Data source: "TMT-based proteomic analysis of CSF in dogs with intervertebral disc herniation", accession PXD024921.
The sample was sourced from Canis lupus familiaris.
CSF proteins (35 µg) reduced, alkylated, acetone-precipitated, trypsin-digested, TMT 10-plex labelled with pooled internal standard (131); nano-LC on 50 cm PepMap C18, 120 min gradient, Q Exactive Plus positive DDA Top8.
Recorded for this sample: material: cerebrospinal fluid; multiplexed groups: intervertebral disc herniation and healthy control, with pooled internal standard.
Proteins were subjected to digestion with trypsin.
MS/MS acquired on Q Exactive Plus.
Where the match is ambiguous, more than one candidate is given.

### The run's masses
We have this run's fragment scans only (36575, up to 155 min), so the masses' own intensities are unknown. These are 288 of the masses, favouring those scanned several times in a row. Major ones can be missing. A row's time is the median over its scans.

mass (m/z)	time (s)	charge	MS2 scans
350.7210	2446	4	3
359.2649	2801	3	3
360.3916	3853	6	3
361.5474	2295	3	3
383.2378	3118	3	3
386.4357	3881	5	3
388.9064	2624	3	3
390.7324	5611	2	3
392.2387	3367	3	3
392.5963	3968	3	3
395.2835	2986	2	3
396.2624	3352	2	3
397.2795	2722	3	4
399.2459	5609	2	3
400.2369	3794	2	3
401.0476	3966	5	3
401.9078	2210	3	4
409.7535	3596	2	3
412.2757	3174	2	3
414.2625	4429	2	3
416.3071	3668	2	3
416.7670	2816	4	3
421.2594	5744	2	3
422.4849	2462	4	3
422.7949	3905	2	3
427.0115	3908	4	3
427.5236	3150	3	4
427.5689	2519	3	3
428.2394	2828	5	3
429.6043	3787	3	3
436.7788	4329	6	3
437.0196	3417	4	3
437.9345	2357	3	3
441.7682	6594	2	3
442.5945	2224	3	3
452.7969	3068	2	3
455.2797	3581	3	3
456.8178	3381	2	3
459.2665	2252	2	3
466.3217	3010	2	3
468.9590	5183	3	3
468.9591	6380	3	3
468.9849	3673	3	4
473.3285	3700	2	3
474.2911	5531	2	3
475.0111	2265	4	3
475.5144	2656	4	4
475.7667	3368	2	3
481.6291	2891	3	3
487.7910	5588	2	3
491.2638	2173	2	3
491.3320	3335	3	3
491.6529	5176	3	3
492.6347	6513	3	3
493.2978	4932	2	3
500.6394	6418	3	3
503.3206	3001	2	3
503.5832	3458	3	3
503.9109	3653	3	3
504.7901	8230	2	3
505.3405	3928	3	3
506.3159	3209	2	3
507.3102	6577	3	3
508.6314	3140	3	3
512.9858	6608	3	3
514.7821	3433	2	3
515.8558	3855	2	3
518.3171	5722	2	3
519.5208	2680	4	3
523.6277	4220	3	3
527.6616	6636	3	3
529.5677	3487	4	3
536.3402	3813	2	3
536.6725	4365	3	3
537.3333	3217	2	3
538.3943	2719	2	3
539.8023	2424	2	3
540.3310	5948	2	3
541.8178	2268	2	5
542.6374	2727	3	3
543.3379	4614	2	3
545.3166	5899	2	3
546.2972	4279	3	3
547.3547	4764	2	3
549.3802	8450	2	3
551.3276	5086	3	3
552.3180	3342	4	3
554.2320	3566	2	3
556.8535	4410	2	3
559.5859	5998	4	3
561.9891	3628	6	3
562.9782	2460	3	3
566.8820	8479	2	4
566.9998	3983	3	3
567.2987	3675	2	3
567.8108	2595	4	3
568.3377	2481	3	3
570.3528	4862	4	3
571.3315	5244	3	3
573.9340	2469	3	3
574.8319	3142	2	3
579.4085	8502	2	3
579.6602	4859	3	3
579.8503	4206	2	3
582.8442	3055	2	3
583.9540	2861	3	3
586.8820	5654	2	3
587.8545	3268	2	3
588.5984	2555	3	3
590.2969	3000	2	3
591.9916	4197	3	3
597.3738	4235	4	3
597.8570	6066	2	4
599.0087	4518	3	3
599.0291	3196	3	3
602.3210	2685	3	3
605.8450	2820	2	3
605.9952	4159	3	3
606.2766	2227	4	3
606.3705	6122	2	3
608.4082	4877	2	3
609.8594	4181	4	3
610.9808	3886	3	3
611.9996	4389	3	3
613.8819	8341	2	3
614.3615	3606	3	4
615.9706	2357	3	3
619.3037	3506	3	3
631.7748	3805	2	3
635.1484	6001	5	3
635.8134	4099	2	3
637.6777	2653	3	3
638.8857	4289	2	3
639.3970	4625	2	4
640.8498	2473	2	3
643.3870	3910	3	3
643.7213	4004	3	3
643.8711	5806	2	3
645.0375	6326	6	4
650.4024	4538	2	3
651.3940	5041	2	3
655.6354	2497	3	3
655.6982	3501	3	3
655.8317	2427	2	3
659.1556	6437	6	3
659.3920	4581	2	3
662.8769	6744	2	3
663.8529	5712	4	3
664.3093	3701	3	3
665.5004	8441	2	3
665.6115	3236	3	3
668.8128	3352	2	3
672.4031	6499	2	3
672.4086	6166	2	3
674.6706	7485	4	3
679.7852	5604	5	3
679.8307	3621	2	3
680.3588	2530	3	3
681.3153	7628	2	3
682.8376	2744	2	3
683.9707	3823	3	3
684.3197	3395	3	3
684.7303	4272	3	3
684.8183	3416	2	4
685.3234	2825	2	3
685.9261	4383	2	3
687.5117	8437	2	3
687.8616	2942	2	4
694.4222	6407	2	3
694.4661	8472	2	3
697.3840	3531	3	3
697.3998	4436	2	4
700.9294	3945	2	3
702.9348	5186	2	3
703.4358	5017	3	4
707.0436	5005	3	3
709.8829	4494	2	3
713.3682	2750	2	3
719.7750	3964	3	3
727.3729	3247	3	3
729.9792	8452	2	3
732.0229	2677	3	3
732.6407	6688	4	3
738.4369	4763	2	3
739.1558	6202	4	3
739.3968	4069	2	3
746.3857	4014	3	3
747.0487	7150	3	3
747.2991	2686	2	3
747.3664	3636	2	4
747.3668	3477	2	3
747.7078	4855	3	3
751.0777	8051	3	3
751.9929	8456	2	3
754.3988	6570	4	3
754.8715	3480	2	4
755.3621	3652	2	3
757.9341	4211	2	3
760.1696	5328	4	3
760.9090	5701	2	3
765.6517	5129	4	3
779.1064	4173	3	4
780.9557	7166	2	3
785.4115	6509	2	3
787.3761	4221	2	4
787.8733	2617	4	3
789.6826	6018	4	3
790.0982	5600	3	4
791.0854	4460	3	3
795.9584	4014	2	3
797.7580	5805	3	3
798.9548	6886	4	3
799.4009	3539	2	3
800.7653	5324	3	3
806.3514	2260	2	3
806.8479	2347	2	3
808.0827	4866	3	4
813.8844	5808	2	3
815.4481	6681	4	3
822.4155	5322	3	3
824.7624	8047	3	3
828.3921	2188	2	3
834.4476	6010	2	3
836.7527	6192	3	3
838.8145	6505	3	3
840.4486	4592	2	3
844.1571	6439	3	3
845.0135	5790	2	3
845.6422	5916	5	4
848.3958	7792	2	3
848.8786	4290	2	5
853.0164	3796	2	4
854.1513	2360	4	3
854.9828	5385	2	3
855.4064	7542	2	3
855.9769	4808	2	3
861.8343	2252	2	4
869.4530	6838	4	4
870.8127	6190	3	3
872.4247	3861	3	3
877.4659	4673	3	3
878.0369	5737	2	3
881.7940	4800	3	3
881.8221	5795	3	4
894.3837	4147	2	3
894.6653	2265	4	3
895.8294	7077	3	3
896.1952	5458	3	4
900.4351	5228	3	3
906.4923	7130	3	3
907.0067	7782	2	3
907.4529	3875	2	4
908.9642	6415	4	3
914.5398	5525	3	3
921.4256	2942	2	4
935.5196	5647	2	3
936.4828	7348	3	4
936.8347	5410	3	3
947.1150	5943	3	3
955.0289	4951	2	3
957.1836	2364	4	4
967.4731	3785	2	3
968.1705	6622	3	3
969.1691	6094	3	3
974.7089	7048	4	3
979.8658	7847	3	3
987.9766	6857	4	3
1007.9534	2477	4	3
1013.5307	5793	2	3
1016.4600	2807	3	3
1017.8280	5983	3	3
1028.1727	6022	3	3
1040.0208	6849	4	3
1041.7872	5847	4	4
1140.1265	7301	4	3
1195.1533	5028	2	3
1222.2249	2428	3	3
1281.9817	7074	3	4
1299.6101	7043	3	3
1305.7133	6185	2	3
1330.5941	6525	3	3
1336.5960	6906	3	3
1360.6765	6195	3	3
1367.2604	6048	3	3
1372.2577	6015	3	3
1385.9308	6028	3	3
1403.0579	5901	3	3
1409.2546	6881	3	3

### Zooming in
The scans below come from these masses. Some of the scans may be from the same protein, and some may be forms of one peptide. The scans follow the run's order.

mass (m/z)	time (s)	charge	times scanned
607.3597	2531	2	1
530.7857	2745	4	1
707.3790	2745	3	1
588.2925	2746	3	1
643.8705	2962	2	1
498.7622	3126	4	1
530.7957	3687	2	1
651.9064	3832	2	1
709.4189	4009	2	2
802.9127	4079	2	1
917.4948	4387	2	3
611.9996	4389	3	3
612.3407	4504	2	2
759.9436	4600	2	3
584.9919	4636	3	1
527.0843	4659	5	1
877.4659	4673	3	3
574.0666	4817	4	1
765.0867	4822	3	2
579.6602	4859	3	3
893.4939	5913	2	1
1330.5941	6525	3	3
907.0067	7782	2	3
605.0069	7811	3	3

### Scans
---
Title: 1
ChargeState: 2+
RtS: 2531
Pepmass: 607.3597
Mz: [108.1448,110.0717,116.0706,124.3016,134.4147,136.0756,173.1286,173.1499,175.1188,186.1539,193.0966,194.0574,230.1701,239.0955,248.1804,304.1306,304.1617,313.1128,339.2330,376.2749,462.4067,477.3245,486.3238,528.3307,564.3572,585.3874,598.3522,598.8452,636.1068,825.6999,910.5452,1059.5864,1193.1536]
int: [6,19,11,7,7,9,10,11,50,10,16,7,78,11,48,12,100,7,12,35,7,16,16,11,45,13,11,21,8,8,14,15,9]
Sequence: QK(tmt)VPIDER (confidence 98%)
Protein: Haptoglobin (HP, P19006)
Peak identities:
175.1188 → y1
304.1617 → y2
486.3238 → b2
585.3874 → b3
598.3522 → parent-H2O^2
598.8452 → parent-NH3^2
230.1701 → whole tag

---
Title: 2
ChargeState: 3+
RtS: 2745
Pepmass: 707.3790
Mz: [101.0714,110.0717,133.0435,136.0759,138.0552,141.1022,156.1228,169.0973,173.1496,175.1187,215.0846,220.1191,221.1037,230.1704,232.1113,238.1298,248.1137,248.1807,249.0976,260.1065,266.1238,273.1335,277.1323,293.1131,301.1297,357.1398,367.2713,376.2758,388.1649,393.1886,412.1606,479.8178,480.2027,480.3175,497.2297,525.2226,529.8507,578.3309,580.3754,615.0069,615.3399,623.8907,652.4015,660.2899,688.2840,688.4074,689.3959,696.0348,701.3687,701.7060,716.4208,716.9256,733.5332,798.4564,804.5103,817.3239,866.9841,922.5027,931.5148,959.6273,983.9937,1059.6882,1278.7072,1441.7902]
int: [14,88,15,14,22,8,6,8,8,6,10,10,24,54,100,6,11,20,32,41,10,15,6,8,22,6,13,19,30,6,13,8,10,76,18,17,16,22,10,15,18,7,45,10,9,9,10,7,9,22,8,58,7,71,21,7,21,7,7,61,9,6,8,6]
Sequence: C(cam)VQHYEGSTVPEK(tmt)K(tmt) (confidence 99%)
Protein: Haptoglobin (HP, P19006)
Peak identities:
376.2758 → y1
733.5332 → y2
367.2713 → y2^2
959.6273 → y4
480.3175 → y4^2
529.8507 → y5^2
580.3754 → y6^2
623.8907 → y7^2
652.4015 → y8^2
716.9256 → y9^2
798.4564 → y10^2
866.9841 → y11^2
260.1065 → b2
388.1649 → b3
525.2226 → b4
688.2840 → b5
817.3239 → b6
922.5027 → y12-NH3^2
133.0435 → a1
232.1113 → a2
497.2297 → a4
660.2899 → a5
701.3687 → parent-H2O^3
701.7060 → parent-NH3^3
238.1298 → int QH-CO
266.1238 → int QH
273.1335 → int HY-CO
293.1131 → int YE
301.1297 → int HY
101.0714 → Imm-Q
110.0717 → Imm-H
136.0759 → Imm-Y
230.1704 → whole tag

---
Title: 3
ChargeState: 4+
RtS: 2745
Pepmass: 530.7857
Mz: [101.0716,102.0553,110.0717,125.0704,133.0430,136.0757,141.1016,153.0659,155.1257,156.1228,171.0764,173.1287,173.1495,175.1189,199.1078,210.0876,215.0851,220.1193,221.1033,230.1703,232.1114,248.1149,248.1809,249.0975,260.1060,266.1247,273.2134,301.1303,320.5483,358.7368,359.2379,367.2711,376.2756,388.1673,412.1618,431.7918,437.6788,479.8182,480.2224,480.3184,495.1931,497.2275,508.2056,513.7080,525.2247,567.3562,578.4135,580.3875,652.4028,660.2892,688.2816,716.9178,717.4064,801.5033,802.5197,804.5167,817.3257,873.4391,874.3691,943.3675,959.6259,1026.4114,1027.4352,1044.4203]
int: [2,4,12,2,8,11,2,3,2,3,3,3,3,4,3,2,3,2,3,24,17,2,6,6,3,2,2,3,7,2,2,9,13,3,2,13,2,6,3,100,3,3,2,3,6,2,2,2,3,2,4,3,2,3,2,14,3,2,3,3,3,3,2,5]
Same neutral mass as scan 2, in a different charge state and at about the same time. The peaks in common include scan 2's b5, b6, y1, y2^2, y4, y4^2, y8^2 and y9^2.
Sequence: C(cam)VQHYEGSTVPEK(tmt)K(tmt) (confidence 99%)
Protein: Haptoglobin (HP, P19006)
Peak identities:
376.2756 → y1
367.2711 → y2^2
431.7918 → y3^2
959.6259 → y4
480.3184 → y4^2
320.5483 → y4^3
652.4028 → y8^2
716.9178 → y9^2
260.1060 → b2
388.1673 → b3
525.2247 → b4
688.2816 → b5
817.3257 → b6
437.6788 → b7^2
943.3675 → b8-H2O
1044.4203 → b9-H2O
133.0430 → a1
232.1114 → a2
497.2275 → a4
660.2892 → a5
266.1247 → int QH
301.1303 → int HY
101.0716 → Imm-Q
102.0553 → Imm-E
110.0717 → Imm-H
136.0757 → Imm-Y
230.1703 → whole tag

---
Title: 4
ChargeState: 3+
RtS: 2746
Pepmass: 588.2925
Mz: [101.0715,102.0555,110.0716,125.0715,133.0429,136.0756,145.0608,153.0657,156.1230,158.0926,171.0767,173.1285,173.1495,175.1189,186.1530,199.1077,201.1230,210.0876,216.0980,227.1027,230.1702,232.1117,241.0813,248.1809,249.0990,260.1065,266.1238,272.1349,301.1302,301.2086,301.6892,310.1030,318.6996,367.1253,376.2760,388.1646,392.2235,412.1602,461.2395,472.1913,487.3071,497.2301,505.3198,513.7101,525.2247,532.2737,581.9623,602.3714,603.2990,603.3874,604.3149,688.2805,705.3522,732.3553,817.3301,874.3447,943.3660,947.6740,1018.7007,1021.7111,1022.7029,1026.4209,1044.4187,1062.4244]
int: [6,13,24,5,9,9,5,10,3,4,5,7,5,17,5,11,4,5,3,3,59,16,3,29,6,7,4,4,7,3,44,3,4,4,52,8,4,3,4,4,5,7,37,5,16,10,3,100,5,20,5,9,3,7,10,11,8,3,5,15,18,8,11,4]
Against scan 3, the neutral mass is about 357.26 Da lighter. Recurring here: scan 3's b2, b3, b4, b5, b6 and y1. Shifted by that mass, divided by the ion's charge: scan 3's y4 to 602.3714 (y3 here), y4^2 to 301.6892 (y3^2 here).
Sequence: C(cam)VQHYEGSTVPEK(tmt) (confidence 99%)
Protein: Haptoglobin (HP, P19006)
Peak identities:
376.2760 → y1
505.3198 → y2
602.3714 → y3
301.6892 → y3^2
260.1065 → b2
388.1646 → b3
525.2247 → b4
688.2805 → b5
817.3301 → b6
874.3447 → b7
1062.4244 → b9
487.3071 → y2-H2O
943.3660 → b8-H2O
472.1913 → b8-H2O^2
1044.4187 → b9-H2O
133.0429 → a1
232.1117 → a2
497.2301 → a4
145.0608 → int GS
173.1285 → int TV-CO
199.1077 → int PE-CO
201.1230 → int TV
227.1027 → int PE
266.1238 → int QH
301.1302 → int HY
101.0715 → Imm-Q
102.0555 → Imm-E
110.0716 → Imm-H
136.0756 → Imm-Y
230.1702 → whole tag

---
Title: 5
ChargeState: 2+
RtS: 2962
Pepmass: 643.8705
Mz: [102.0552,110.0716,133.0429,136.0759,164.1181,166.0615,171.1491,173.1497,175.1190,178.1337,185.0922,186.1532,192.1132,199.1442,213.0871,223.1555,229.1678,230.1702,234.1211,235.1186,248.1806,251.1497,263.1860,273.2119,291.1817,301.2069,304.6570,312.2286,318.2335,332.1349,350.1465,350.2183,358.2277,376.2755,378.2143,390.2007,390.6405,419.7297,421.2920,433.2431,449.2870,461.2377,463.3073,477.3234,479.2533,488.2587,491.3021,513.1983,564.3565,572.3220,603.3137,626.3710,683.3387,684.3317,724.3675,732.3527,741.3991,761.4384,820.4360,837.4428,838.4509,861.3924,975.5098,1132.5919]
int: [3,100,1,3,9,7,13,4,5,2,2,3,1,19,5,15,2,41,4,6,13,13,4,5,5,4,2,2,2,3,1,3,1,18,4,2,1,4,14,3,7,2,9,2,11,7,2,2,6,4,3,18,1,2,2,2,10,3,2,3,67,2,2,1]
Sequence: VVLHPDYSK(tmt) (confidence 99%)
Protein: Haptoglobin (HP, P19006)
Peak identities:
376.2755 → y1
463.3073 → y2
626.3710 → y3
741.3991 → y4
838.4509 → y5
419.7297 → y5^2
975.5098 → y6
488.2587 → y6^2
199.1442 → b2
312.2286 → b3
449.2870 → b4
724.3675 → y4-NH3
820.4360 → y5-H2O
479.2533 → y6-H2O^2
171.1491 → a2
421.2920 → a4
185.0922 → int PD-CO
213.0871 → int PD
223.1555 → int LH-CO
235.1186 → int HP
251.1497 → int LH
350.1465 → int HPD
350.2183 → int VLH
110.0716 → Imm-H
136.0759 → Imm-Y
230.1702 → whole tag

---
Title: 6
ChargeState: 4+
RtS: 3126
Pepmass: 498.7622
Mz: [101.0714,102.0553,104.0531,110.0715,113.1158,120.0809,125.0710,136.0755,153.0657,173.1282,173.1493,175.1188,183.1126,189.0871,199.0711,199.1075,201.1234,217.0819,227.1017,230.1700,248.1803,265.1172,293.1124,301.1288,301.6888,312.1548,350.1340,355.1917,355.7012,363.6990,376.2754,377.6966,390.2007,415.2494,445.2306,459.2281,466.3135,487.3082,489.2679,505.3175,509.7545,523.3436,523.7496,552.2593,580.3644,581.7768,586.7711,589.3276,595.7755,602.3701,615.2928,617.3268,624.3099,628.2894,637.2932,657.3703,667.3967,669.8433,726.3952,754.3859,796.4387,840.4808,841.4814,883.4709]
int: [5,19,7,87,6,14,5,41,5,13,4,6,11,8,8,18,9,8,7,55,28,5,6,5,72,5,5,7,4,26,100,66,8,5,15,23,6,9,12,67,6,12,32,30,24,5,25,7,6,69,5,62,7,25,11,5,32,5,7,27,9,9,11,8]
Compared with scan 4, this peptide measures about 229.16 Da heavier. The peaks in common include scan 4's y1, y2, y3 and y3^2. Moved by the same mass: scan 4's b2 to 489.2679, b3 to 617.3268, b4 to 754.3859.
Sequence: (tmt)-C(cam)VQHYEGSTVPEK(tmt) (confidence 99%)
Protein: Haptoglobin (HP, P19006)
Peak identities:
376.2754 → y1
505.3175 → y2
602.3701 → y3
301.6888 → y3^2
390.2007 → b1
489.2679 → b2
617.3268 → b3
754.3859 → b4
377.6966 → b4^2
459.2281 → b5^2
523.7496 → b6^2
552.2593 → b7^2
595.7755 → b8^2
487.3082 → y2-H2O
586.7711 → b8-H2O^2
637.2932 → b9-H2O^2
589.3276 → a3
726.3952 → a4
173.1282 → int TV-CO
183.1126 → int TV-H2O
189.0871 → int ST
199.1075 → int PE-CO
201.1234 → int TV
227.1017 → int PE
265.1172 → int YE-CO
293.1124 → int YE
301.1288 → int HY
350.1340 → int YEG
101.0714 → Imm-Q
102.0553 → Imm-E
110.0715 → Imm-H
136.0755 → Imm-Y
230.1700 → whole tag

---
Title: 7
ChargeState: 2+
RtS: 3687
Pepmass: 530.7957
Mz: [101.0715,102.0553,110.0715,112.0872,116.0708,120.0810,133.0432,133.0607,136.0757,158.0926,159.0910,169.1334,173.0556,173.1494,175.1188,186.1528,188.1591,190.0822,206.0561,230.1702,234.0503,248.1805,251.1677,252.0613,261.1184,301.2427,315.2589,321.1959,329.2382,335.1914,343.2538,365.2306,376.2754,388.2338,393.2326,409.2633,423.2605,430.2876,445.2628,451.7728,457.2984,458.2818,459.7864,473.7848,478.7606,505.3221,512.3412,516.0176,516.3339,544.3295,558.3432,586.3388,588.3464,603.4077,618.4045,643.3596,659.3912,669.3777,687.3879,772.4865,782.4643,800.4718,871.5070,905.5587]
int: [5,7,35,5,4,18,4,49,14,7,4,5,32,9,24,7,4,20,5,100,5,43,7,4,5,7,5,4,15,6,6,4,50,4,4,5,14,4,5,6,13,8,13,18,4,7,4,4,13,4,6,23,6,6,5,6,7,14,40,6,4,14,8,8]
Sequence: (tmt)-VQETIAGN (confidence 99%)
Protein: Haptoglobin (HP, P19006)
Peak identities:
133.0607 → y1
190.0822 → y2
261.1184 → y3
329.2382 → b1
457.2984 → b2
586.3388 → b3
687.3879 → b4
800.4718 → b5
871.5070 → b6
173.0556 → y2-NH3
669.3777 → b4-H2O
782.4643 → b5-H2O
301.2427 → a1
558.3432 → a3
659.3912 → a4
101.0715 → Imm-Q
102.0553 → Imm-E
230.1702 → whole tag

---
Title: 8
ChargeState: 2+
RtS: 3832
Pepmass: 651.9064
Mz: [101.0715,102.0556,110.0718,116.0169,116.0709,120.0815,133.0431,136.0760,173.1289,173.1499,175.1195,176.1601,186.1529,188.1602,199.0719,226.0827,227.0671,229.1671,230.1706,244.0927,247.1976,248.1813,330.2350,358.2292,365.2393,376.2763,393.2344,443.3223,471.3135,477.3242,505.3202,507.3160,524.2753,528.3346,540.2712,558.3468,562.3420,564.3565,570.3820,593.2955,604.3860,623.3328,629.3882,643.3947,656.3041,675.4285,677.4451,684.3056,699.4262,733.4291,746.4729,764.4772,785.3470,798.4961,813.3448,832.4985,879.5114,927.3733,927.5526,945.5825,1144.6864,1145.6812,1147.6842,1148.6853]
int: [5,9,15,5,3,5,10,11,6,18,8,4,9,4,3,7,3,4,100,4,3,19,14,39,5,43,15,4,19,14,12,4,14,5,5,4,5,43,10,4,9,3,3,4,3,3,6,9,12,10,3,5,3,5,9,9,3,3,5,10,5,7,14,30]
Sequence: (tmt)-QLVEVEK(tmt) (confidence 99%)
Protein: Haptoglobin (HP, P19006)
Peak identities:
376.2763 → y1
505.3202 → y2
604.3860 → y3
733.4291 → y4
832.4985 → y5
945.5825 → y6
358.2292 → b1
471.3135 → b2
570.3820 → b3
699.4262 → b4
798.4961 → b5
330.2350 → a1
443.3223 → a2
643.3947 → parent-NH3^2
101.0715 → Imm-Q
102.0556 → Imm-E
230.1706 → whole tag

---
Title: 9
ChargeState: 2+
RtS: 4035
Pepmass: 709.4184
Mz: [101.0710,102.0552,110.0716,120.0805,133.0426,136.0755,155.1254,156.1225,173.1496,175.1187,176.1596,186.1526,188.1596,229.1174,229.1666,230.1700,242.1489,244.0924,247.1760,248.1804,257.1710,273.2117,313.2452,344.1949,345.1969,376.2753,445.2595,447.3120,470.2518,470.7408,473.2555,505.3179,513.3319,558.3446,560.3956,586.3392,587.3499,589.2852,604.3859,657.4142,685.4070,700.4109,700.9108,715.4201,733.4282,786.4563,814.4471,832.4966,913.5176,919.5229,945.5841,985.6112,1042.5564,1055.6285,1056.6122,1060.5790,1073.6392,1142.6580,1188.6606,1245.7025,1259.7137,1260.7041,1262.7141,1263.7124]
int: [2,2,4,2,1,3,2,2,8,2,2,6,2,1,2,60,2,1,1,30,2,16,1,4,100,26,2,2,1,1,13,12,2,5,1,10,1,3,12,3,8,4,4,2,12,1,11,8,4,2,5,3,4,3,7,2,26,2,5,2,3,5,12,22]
Against scan 8, this peptide measures about 115.02 Da heavier. The peaks in common include scan 8's y1, y2, y3, y4, y5 and y6. Shifted by that mass: that scan's b1 to 473.2555 (b2 here), b2 to 586.3392 (b3 here), b3 to 685.4070 (b4 here), b4 to 814.4471 (b5 here), b5 to 913.5176 (b6 here).
Sequence: (tmt)-N(deam)QLVEVEK(tmt) (confidence 99%)
Protein: Haptoglobin (HP, P19006)
Peak identities:
376.2753 → y1
505.3179 → y2
604.3859 → y3
733.4282 → y4
832.4966 → y5
945.5841 → y6
1073.6392 → y7
345.1969 → b1
473.2555 → b2
586.3392 → b3
685.4070 → b4
814.4471 → b5
913.5176 → b6
1042.5564 → b7
715.4201 → y4-H2O
1055.6285 → y7-H2O
1056.6122 → y7-NH3
445.2595 → a2
558.3446 → a3
657.4142 → a4
786.4563 → a5
700.4109 → parent-H2O^2
700.9108 → parent-NH3^2
229.1174 → int VE
242.1489 → int QL
101.0710 → Imm-Q
102.0552 → Imm-E
230.1700 → whole tag

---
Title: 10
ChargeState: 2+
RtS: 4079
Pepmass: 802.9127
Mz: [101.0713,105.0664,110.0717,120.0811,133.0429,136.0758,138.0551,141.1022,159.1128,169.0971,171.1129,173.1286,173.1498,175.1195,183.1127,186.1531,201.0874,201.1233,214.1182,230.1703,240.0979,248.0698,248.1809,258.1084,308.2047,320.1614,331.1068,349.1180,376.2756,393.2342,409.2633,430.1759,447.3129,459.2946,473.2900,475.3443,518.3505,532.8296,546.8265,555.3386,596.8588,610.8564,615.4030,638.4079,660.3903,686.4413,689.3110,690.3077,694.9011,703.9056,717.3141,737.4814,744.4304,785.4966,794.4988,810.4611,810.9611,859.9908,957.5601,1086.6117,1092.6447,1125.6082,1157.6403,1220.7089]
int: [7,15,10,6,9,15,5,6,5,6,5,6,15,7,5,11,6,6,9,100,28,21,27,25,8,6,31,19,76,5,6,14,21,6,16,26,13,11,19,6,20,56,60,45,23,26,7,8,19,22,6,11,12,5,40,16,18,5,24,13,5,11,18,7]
Sequence: SC(cam)TVAEYGVYVK(tmt) (confidence 99%)
Protein: Haptoglobin (HP, P19006)
Peak identities:
376.2756 → y1
475.3443 → y2
638.4079 → y3
737.4814 → y4
794.4988 → y5
957.5601 → y6
1086.6117 → y7
1157.6403 → y8
248.0698 → b2
349.1180 → b3
331.1068 → b3-H2O
430.1759 → b4-H2O
320.1614 → int YGV
133.0429 → Imm-C(cam)
136.0758 → Imm-Y
230.1703 → whole tag

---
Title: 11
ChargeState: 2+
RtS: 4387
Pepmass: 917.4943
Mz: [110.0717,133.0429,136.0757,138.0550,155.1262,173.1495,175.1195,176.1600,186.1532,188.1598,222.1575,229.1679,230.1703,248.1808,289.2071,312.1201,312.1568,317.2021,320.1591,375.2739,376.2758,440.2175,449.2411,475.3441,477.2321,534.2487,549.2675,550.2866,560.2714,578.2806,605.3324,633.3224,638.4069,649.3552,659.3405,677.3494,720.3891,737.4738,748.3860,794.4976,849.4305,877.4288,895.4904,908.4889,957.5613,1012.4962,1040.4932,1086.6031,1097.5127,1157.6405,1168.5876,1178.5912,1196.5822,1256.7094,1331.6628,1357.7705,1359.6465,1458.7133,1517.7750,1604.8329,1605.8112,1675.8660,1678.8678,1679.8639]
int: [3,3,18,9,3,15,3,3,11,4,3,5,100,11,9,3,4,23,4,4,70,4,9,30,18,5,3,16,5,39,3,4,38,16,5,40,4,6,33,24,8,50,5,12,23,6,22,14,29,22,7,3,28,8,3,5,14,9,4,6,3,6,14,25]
Relative to scan 10, the neutral mass is about 229.16 Da heavier. Recurring here: that scan's y1, y2, y3, y4, y5, y6, y7 and y8. Moved by the same mass: scan 10's b2 to 477.2321, b3 to 578.2806.
Sequence: (tmt)-SC(cam)TVAEYGVYVK(tmt) (confidence 99%)
Protein: Haptoglobin (HP, P19006)
Peak identities:
376.2758 → y1
475.3441 → y2
638.4069 → y3
737.4738 → y4
794.4976 → y5
957.5613 → y6
1086.6031 → y7
1157.6405 → y8
1256.7094 → y9
1517.7750 → y11
317.2021 → b1
477.2321 → b2
578.2806 → b3
677.3494 → b4
748.3860 → b5
877.4288 → b6
1040.4932 → b7
1097.5127 → b8
1196.5822 → b9
1359.6465 → b10
1458.7133 → b11
560.2714 → b3-H2O
659.3405 → b4-H2O
289.2071 → a1
449.2411 → a2
550.2866 → a3
649.3552 → a4
720.3891 → a5
849.4305 → a6
1012.4962 → a7
1168.5876 → a9
908.4889 → parent-H2O^2
320.1591 → int YGV
133.0429 → Imm-C(cam)
136.0757 → Imm-Y
230.1703 → whole tag

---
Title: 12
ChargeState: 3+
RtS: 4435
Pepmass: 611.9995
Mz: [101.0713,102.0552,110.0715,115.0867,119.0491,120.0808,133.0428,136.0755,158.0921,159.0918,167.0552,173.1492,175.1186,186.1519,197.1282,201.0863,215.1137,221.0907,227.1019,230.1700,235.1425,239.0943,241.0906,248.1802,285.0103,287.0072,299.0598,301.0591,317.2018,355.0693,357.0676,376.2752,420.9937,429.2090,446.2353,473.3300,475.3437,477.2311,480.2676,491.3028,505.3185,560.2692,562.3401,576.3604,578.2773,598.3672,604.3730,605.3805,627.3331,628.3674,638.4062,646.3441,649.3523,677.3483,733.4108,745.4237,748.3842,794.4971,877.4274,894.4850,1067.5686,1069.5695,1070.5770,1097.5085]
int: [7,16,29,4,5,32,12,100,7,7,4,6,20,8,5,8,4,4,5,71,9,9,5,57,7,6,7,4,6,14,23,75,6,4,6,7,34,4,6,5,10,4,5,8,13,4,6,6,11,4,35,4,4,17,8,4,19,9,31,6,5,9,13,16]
The same neutral mass as scan 11, in a different charge state. Shared peaks include that scan's b4, b5, b6, b8, y1, y2, y3 and y5.
Sequence: (tmt)-SC(cam)TVAEYGVYVK(tmt) (confidence 99%)
Protein: Haptoglobin (HP, P19006)
Peak identities:
376.2752 → y1
475.3437 → y2
638.4062 → y3
794.4971 → y5
317.2018 → b1
477.2311 → b2
578.2773 → b3
677.3483 → b4
748.3842 → b5
877.4274 → b6
1097.5085 → b8
1069.5695 → y7-NH3
560.2692 → b3-H2O
649.3523 → a4
201.0863 → int AE
221.0907 → int YG
102.0552 → Imm-E
133.0428 → Imm-C(cam)
136.0755 → Imm-Y
230.1700 → whole tag

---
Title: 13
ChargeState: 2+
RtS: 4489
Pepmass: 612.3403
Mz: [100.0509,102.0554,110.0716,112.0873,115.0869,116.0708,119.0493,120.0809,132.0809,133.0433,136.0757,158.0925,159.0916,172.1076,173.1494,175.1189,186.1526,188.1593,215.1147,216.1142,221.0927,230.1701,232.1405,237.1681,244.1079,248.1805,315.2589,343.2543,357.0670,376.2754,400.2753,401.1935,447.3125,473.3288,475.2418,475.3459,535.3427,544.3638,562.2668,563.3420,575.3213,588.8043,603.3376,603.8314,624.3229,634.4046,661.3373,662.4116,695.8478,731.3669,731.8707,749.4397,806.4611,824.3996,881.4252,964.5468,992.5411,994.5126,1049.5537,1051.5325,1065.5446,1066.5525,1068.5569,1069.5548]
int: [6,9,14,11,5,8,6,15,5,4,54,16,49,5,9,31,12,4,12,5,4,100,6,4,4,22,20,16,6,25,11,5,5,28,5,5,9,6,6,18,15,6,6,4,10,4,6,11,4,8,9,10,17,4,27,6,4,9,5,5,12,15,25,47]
Sequence: (tmt)-IGYVSGWGR (confidence 99%)
Protein: Haptoglobin (HP, P19006)
Peak identities:
175.1189 → y1
232.1405 → y2
475.2418 → y4
661.3373 → y6
824.3996 → y7
881.4252 → y8
343.2543 → b1
400.2753 → b2
563.3420 → b3
662.4116 → b4
749.4397 → b5
806.4611 → b6
992.5411 → b7
1049.5537 → b8
158.0925 → y1-NH3
215.1147 → y2-NH3
401.1935 → y3-NH3
315.2589 → a1
535.3427 → a3
964.5468 → a7
603.3376 → parent-H2O^2
603.8314 → parent-NH3^2
216.1142 → int GW-CO
221.0927 → int GY
244.1079 → int GW
112.0873 → Imm-R-NH3
136.0757 → Imm-Y
159.0916 → Imm-W
230.1701 → whole tag

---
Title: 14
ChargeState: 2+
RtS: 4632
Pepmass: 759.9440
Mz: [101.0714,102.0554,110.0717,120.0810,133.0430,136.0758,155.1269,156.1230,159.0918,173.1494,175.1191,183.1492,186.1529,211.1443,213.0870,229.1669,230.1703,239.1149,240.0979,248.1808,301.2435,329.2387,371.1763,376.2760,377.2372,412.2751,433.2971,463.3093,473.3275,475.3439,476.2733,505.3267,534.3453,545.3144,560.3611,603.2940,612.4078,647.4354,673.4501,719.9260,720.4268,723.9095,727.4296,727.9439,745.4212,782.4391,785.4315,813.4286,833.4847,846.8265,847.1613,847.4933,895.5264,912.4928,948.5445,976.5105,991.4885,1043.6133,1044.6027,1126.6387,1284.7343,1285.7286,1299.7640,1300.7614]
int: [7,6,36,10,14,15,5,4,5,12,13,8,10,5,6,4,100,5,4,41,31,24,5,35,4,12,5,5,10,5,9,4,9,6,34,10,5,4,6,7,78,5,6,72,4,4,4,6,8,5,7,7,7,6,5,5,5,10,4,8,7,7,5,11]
Sequence: (tmt)-VM(ox)PIC(cam)LPSK(tmt) (confidence 99%)
Protein: Haptoglobin (HP, P19006)
Peak identities:
376.2760 → y1
463.3093 → y2
560.3611 → y3
673.4501 → y4
833.4847 → y5
1043.6133 → y7
329.2387 → b1
476.2733 → b2
412.2751 → b2-CH4SO
782.4391 → b5-CH4SO
895.5264 → b6-CH4SO
301.2435 → a1
727.9439 → parent-CH4SO^2
133.0430 → Imm-C(cam)
230.1703 → whole tag

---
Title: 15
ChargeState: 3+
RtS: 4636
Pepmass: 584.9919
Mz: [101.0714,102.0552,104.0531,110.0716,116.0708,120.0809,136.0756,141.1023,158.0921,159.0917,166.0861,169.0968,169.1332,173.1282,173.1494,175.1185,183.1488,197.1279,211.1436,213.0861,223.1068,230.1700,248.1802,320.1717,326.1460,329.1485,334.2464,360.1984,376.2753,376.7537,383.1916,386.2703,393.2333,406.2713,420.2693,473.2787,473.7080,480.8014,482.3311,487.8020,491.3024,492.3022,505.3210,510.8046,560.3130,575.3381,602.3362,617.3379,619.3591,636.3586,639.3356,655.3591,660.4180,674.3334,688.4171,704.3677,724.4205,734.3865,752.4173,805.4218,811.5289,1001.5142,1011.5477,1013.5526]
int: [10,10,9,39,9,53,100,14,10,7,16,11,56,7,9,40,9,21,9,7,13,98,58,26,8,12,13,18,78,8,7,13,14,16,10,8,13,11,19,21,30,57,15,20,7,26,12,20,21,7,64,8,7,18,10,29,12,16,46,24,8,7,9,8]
Sequence: (tmt)-YVM(ox)LPVADQDK(tmt) (confidence 99%)
Protein: Haptoglobin (HP, P19006)
Peak identities:
376.2753 → y1
491.3024 → y2
619.3591 → y3
734.3865 → y4
805.4218 → y5
393.2333 → b1
492.3022 → b2
639.3356 → b3
752.4173 → b4
602.3362 → y3-NH3
575.3381 → b3-CH4SO
688.4171 → b4-CH4SO
724.4205 → a4
383.1916 → int PVAD
101.0714 → Imm-Q
104.0531 → Imm-M
136.0756 → Imm-Y
230.1700 → whole tag

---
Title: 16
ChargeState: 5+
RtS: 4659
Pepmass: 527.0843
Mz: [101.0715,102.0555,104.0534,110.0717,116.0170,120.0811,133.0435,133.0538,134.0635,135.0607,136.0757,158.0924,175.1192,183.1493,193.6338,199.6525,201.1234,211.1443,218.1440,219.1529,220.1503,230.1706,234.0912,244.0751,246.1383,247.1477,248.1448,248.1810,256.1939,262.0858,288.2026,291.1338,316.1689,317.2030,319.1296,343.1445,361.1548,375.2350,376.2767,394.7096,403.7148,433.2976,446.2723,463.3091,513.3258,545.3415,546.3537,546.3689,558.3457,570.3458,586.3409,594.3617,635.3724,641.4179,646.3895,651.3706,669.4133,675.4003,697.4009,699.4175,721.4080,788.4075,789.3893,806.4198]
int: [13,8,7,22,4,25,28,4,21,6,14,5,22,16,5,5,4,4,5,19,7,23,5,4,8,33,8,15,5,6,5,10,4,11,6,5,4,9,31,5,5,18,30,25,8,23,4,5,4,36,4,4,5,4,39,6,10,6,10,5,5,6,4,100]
Sequence: (tmt)-SPVGVQPILNEHTFC(cam)AGMSK(tmt) with an M+1 precursor (confidence 85%)
Protein: Haptoglobin (HP, P19006)
Peak identities:
376.2767 → y1
463.3091 → y2
651.3706 → y4
317.2030 → b1
513.3258 → b3
570.3458 → b4
669.4133 → b5
641.4179 → a5
101.0715 → Imm-Q
102.0555 → Imm-E
104.0534 → Imm-M
110.0717 → Imm-H
120.0811 → Imm-F
133.0435 → Imm-C(cam)
230.1706 → whole tag

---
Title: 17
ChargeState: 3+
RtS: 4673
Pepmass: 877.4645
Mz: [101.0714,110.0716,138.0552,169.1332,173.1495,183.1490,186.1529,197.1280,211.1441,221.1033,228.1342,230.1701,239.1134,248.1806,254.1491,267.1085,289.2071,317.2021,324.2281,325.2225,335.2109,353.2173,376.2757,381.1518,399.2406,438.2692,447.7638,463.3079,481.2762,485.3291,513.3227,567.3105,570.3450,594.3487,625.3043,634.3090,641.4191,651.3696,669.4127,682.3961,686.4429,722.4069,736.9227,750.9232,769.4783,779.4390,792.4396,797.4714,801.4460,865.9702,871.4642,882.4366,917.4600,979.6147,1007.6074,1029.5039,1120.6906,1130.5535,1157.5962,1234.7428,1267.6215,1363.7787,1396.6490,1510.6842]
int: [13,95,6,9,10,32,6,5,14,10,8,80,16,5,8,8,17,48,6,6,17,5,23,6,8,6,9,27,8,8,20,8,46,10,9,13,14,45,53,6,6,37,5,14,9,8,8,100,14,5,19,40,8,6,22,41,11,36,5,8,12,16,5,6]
Sequence: (tmt)-SPVGVQPILNEHTFC(cam)AGMSK(tmt) (confidence 99%)
Protein: Haptoglobin (HP, P19006)
Peak identities:
376.2757 → y1
463.3079 → y2
594.3487 → y3
651.3696 → y4
722.4069 → y5
882.4366 → y6
1029.5039 → y7
1130.5535 → y8
1267.6215 → y9
634.3090 → y9^2
1396.6490 → y10
1510.6842 → y11
917.4600 → y14^2
1157.5962 → y19^2
317.2021 → b1
513.3227 → b3
570.3450 → b4
669.4127 → b5
797.4714 → b6
1007.6074 → b8
1120.6906 → b9
1234.7428 → b10
1363.7787 → b11
750.9232 → b12^2
801.4460 → b13^2
625.3043 → y9-H2O^2
792.4396 → b13-H2O^2
865.9702 → b14-H2O^2
289.2071 → a1
485.3291 → a3
641.4191 → a5
769.4783 → a6
979.6147 → a8
871.4642 → parent-H2O^3
169.1332 → int PV-CO
183.1490 → int PI-CO
197.1280 → int PV
211.1441 → int PI
221.1033 → int HT-H2O
228.1342 → int VQ
239.1134 → int HT
254.1491 → int PVG
267.1085 → int EH
324.2281 → int PIL
353.2173 → int PVGV
381.1518 → int NEH
438.2692 → int VQPI
481.2762 → int PVGVQ
567.3105 → int PILNE
101.0714 → Imm-Q
110.0716 → Imm-H
230.1701 → whole tag

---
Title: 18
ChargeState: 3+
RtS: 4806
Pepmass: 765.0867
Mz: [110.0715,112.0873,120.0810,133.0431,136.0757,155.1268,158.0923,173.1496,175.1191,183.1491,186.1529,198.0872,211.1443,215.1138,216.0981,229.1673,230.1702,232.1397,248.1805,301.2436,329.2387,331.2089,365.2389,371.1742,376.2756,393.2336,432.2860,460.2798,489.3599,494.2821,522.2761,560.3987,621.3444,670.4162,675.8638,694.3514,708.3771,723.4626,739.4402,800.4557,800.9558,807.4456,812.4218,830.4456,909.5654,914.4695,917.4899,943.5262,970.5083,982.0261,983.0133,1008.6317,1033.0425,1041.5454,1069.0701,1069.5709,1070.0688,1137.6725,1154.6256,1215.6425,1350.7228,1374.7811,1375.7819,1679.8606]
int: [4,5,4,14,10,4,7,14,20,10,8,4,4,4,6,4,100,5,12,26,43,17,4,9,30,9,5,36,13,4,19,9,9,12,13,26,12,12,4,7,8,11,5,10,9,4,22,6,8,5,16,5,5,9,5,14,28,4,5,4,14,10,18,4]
Sequence: (tmt)-VMPIC(cam)LPSK(tmt)DYAEVGR (confidence 99%)
Protein: Haptoglobin (HP, P19006)
Peak identities:
175.1191 → y1
232.1397 → y2
331.2089 → y3
694.3514 → y6
1350.7228 → y10
675.8638 → y10^2
812.4218 → y12^2
983.0133 → y15^2
329.2387 → b1
460.2798 → b2
670.4162 → b4
830.4456 → b5
943.5262 → b6
800.4557 → b10^2
982.0261 → b13^2
158.0923 → y1-NH3
215.1138 → y2-NH3
301.2436 → a1
432.2860 → a2
371.1742 → int PIC(cam)
112.0873 → Imm-R-NH3
133.0431 → Imm-C(cam)
136.0757 → Imm-Y
230.1702 → whole tag
800.9558 → b10^2 M+1
Likely interfering peptide: (tmt)-YEVSVYALK(tmt), charge 2, m/z 765.45; its peaks: y1 376.2756, y2 489.3599, b2 522.2761, y3 560.3987, b3 621.3444, b4 708.3771, y4 723.4626, b5 807.4456, y6 909.5654, b6 970.5083, y7 1008.6317, b7 1041.5454, y8 1137.6725, b8 1154.6256

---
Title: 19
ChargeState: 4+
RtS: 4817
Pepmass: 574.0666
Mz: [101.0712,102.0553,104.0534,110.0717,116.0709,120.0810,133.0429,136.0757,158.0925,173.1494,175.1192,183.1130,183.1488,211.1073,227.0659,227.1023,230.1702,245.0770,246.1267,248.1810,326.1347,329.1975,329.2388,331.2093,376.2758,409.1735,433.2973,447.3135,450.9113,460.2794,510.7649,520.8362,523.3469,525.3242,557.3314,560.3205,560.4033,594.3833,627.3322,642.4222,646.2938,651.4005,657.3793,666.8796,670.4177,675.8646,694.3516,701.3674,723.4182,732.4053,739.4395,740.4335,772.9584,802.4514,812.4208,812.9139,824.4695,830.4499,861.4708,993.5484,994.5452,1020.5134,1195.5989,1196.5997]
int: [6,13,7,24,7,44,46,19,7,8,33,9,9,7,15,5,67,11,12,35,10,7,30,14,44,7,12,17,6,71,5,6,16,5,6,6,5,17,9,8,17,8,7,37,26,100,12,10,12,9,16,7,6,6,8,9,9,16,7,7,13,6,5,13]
The same neutral mass as scan 18, in a different charge state and at about the same time. Shared peaks include that scan's b2, b4, b5, y1, y3, y6, y10^2 and y12^2.
Sequence: (tmt)-VMPIC(cam)LPSK(tmt)DYAEVGR (confidence 99%)
Protein: Haptoglobin (HP, P19006)
Peak identities:
175.1192 → y1
331.2093 → y3
694.3516 → y6
627.3322 → y9^2
675.8646 → y10^2
450.9113 → y10^3
732.4053 → y11^2
812.4208 → y12^2
329.2388 → b1
460.2794 → b2
557.3314 → b3
670.4177 → b4
830.4499 → b5
158.0925 → y1-NH3
642.4222 → a4
802.4514 → a5
560.3205 → int SK(tmt)D
657.3793 → int PSK(tmt)D
102.0553 → Imm-E
104.0534 → Imm-M
133.0429 → Imm-C(cam)
136.0757 → Imm-Y
230.1702 → whole tag

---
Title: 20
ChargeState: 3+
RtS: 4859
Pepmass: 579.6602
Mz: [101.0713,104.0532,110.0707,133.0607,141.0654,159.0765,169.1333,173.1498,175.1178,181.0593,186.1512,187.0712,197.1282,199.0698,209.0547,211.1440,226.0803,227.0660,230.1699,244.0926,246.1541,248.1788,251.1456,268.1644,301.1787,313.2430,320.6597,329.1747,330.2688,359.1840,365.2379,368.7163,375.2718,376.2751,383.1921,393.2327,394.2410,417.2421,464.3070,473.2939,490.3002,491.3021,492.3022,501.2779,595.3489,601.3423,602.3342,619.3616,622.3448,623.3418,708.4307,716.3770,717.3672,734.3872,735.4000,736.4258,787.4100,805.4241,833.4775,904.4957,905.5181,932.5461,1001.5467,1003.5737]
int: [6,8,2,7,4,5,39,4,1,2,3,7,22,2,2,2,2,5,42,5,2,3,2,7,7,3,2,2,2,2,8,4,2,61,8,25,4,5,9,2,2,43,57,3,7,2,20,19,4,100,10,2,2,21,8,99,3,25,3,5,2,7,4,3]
Relative to scan 15, this peptide measures about 16.00 Da lighter. Shared peaks include scan 15's b1, b2, y1, y2, y3, y4 and y5. Moved by the same mass: scan 15's b3 to 623.3418, b4 to 736.4258.
Sequence: (tmt)-YVMLPVADQDK(tmt) (confidence 99%)
Protein: Haptoglobin (HP, P19006)
Peak identities:
376.2751 → y1
491.3021 → y2
246.1541 → y2^2
619.3616 → y3
734.3872 → y4
805.4241 → y5
904.4957 → y6
1001.5467 → y7
501.2779 → y7^2
393.2327 → b1
492.3022 → b2
623.3418 → b3
736.4258 → b4
833.4775 → b5
932.5461 → b6
473.2939 → y2-H2O
602.3342 → y3-NH3
301.1787 → y3-H2O^2
716.3770 → y4-H2O
717.3672 → y4-NH3
359.1840 → y4-NH3^2
787.4100 → y5-H2O
365.2379 → a1
464.3070 → a2
595.3489 → a3
708.4307 → a4
159.0765 → int AD-CO
169.1333 → int PV-CO
187.0712 → int AD
197.1282 → int PV
211.1440 → int LP
244.0926 → int DQ
268.1644 → int PVA
383.1921 → int PVAD
101.0713 → Imm-Q
104.0532 → Imm-M
230.1699 → whole tag

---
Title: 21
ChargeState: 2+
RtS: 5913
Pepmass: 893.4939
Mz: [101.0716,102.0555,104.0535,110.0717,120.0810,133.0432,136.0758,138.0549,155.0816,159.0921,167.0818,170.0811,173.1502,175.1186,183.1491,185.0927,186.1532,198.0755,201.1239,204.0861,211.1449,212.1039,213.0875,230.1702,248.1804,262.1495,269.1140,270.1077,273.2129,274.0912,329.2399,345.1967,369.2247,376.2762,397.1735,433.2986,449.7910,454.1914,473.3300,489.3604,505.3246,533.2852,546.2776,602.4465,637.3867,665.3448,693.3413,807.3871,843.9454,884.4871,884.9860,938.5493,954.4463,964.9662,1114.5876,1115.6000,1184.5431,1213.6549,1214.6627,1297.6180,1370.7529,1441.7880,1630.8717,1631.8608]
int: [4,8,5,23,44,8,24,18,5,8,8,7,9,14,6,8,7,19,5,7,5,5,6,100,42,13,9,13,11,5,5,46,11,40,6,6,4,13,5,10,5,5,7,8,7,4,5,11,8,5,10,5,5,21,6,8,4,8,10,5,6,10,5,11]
Sequence: (tmt)-N(deam)SNFNFTELLK(tmt) (confidence 99%)
Protein: Haptoglobin (HP, P19006)
Peak identities:
376.2762 → y1
489.3604 → y2
602.4465 → y3
1441.7880 → y10
345.1967 → b1
546.2776 → b3
693.3413 → b4
807.3871 → b5
954.4463 → b6
1184.5431 → b8
1297.6180 → b9
665.3448 → a4
884.4871 → parent-H2O^2
884.9860 → parent-NH3^2
102.0555 → Imm-E
120.0810 → Imm-F
230.1702 → whole tag

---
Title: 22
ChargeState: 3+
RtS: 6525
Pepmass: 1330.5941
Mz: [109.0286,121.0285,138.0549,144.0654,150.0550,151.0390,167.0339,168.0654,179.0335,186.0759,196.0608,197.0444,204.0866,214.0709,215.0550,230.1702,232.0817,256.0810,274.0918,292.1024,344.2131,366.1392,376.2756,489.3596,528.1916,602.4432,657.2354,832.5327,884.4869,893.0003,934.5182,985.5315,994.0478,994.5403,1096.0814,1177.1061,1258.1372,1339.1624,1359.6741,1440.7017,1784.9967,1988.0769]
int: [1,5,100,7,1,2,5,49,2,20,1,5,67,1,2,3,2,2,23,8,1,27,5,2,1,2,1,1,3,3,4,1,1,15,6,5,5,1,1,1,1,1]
Sequence: (tmt)-NSNFN(HexNAc4Hex5NeuAc2)FTELLK(tmt) (confidence 90%)
Protein: Haptoglobin (HP, P19006)
Peak identities:
376.2756 → y1
489.3596 → y2
602.4432 → y3
832.5327 → y5
344.2131 → b1
138.0549 → HexNAc fragment
144.0654 → HexNAc fragment
168.0654 → HexNAc-2H2O
186.0759 → HexNAc-H2O
204.0866 → HexNAc
274.0918 → NeuAc-H2O
292.1024 → NeuAc
366.1392 → HexHexNAc
528.1916 → Hex2HexNAc
657.2354 → HexHexNAcNeuAc
893.0003 → Y0^2
994.5403 → Y1^2
1096.0814 → Y2^2
1177.1061 → Y3^2
1258.1372 → Y4^2
1339.1624 → Y5^2
1784.9967 → Y0
1988.0769 → Y1
230.1702 → whole tag

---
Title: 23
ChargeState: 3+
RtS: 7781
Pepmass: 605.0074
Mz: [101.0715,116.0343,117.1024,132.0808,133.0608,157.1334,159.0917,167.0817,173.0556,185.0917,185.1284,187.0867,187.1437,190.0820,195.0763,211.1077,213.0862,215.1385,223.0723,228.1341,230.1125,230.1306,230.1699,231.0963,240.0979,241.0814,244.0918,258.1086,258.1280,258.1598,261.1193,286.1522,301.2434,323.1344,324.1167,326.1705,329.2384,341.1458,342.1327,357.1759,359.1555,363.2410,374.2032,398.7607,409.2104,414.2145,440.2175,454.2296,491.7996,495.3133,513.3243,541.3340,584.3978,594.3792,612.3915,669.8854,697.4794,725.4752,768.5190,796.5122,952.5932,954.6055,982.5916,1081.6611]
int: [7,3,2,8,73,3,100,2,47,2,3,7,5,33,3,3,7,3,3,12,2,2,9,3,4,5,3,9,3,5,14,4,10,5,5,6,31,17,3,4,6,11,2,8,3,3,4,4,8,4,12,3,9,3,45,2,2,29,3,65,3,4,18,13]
Compared with scan 7, the neutral mass is about 752.42 Da heavier. The peaks in common include that scan's b1, y1, y2 and y3.
Sequence: (tmt)-VPSVLAWVQETIAGN (confidence 99%)
Protein: Haptoglobin (HP, P19006)
Peak identities:
133.0608 → y1
190.0820 → y2
261.1193 → y3
374.2032 → y4
329.2384 → b1
513.3243 → b3
612.3915 → b4
725.4752 → b5
796.5122 → b6
982.5916 → b7
1081.6611 → b8
116.0343 → y1-NH3
173.0556 → y2-NH3
244.0918 → y3-NH3
357.1759 → y4-NH3
495.3133 → b3-H2O
594.3792 → b4-H2O
301.2434 → a1
584.3978 → a4
697.4794 → a5
768.5190 → a6
157.1334 → int LA-CO
167.0817 → int PS-H2O
185.0917 → int PS
185.1284 → int LA
187.1437 → int TI-CO
213.0862 → int ET-H2O
215.1385 → int TI
228.1341 → int VQ
230.1125 → int QE-CO
231.0963 → int ET
240.0979 → int QE-H2O
258.1086 → int QE
258.1598 → int WV-CO
286.1522 → int WV
341.1458 → int QET-H2O
359.1555 → int QET
414.2145 → int WVQ
101.0715 → Imm-Q
159.0917 → Imm-W
230.1699 → whole tag

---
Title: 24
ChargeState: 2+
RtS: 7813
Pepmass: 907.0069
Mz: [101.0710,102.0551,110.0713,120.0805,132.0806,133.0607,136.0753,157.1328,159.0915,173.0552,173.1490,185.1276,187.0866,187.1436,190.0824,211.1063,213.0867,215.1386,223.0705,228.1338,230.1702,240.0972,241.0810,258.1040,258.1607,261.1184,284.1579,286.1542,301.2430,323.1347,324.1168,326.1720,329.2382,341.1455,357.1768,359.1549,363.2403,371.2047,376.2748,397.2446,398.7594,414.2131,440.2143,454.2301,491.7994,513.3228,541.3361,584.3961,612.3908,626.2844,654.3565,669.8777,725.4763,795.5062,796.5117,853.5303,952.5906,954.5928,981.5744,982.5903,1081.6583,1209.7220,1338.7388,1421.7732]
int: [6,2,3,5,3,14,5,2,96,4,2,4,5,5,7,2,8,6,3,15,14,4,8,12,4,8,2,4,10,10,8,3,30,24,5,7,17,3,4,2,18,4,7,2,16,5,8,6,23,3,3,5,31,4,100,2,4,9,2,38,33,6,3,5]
The same neutral mass as scan 23, in a different charge state. Recurring here: scan 23's b4, b5, b6, b7, b8, y1, y2 and y3.
Sequence: (tmt)-VPSVLAWVQETIAGN (confidence 99%)
Protein: Haptoglobin (HP, P19006)
Peak identities:
133.0607 → y1
190.0824 → y2
261.1184 → y3
329.2382 → b1
513.3228 → b3
612.3908 → b4
725.4763 → b5
796.5117 → b6
982.5903 → b7
1081.6583 → b8
1209.7220 → b9
173.0552 → y2-NH3
357.1768 → y4-NH3
301.2430 → a1
584.3961 → a4
954.5928 → a7
157.1328 → int LA-CO
185.1276 → int LA
187.1436 → int TI-CO
215.1386 → int TI
228.1338 → int VQ
258.1607 → int WV-CO
284.1579 → int PSV
286.1542 → int WV
341.1455 → int QET-H2O
359.1549 → int QET
371.2047 → int LAW
397.2446 → int PSVL
414.2131 → int WVQ
654.3565 → int PSVLAW
101.0710 → Imm-Q
102.0551 → Imm-E
159.0915 → Imm-W
230.1702 → whole tag

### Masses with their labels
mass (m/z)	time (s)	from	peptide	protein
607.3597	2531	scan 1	QK(tmt)VPIDER	HP
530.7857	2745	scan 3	C(cam)VQHYEGSTVPEK(tmt)K(tmt)	HP
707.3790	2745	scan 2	C(cam)VQHYEGSTVPEK(tmt)K(tmt)	HP
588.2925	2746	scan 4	C(cam)VQHYEGSTVPEK(tmt)	HP
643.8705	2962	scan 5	VVLHPDYSK(tmt)	HP
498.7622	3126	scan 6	(tmt)-C(cam)VQHYEGSTVPEK(tmt)	HP
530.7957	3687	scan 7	(tmt)-VQETIAGN	HP
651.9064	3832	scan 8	(tmt)-QLVEVEK(tmt)	HP
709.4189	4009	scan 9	(tmt)-N(deam)QLVEVEK(tmt)	HP
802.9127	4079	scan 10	SC(cam)TVAEYGVYVK(tmt)	HP
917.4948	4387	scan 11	(tmt)-SC(cam)TVAEYGVYVK(tmt)	HP
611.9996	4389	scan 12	(tmt)-SC(cam)TVAEYGVYVK(tmt)	HP
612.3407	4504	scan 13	(tmt)-IGYVSGWGR	HP
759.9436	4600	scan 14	(tmt)-VM(ox)PIC(cam)LPSK(tmt)	HP
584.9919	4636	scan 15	(tmt)-YVM(ox)LPVADQDK(tmt)	HP
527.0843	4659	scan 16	(tmt)-SPVGVQPILNEHTFC(cam)AGMSK(tmt) with an M+1 precursor	HP
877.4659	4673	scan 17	(tmt)-SPVGVQPILNEHTFC(cam)AGMSK(tmt)	HP
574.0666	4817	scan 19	(tmt)-VMPIC(cam)LPSK(tmt)DYAEVGR	HP
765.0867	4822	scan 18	(tmt)-VMPIC(cam)LPSK(tmt)DYAEVGR	HP
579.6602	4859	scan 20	(tmt)-YVMLPVADQDK(tmt)	HP
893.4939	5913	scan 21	(tmt)-N(deam)SNFNFTELLK(tmt)	HP
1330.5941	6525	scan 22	(tmt)-NSNFN(HexNAc4Hex5NeuAc2)FTELLK(tmt)	HP
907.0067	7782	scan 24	(tmt)-VPSVLAWVQETIAGN	HP
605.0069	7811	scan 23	(tmt)-VPSVLAWVQETIAGN	HP

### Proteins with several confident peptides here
- Scans 1, 2, 3, 4, 5, 6, 7, 8, 9, 10, 11, 12, 13, 14, 15, 16, 17, 18, 19, 20, 21, 22, 23 and 24: 15 peptides of Haptoglobin (HP, P19006). These scans cover residues 151-167, 177-245, 249-268 and 303-329 of its 329 residues.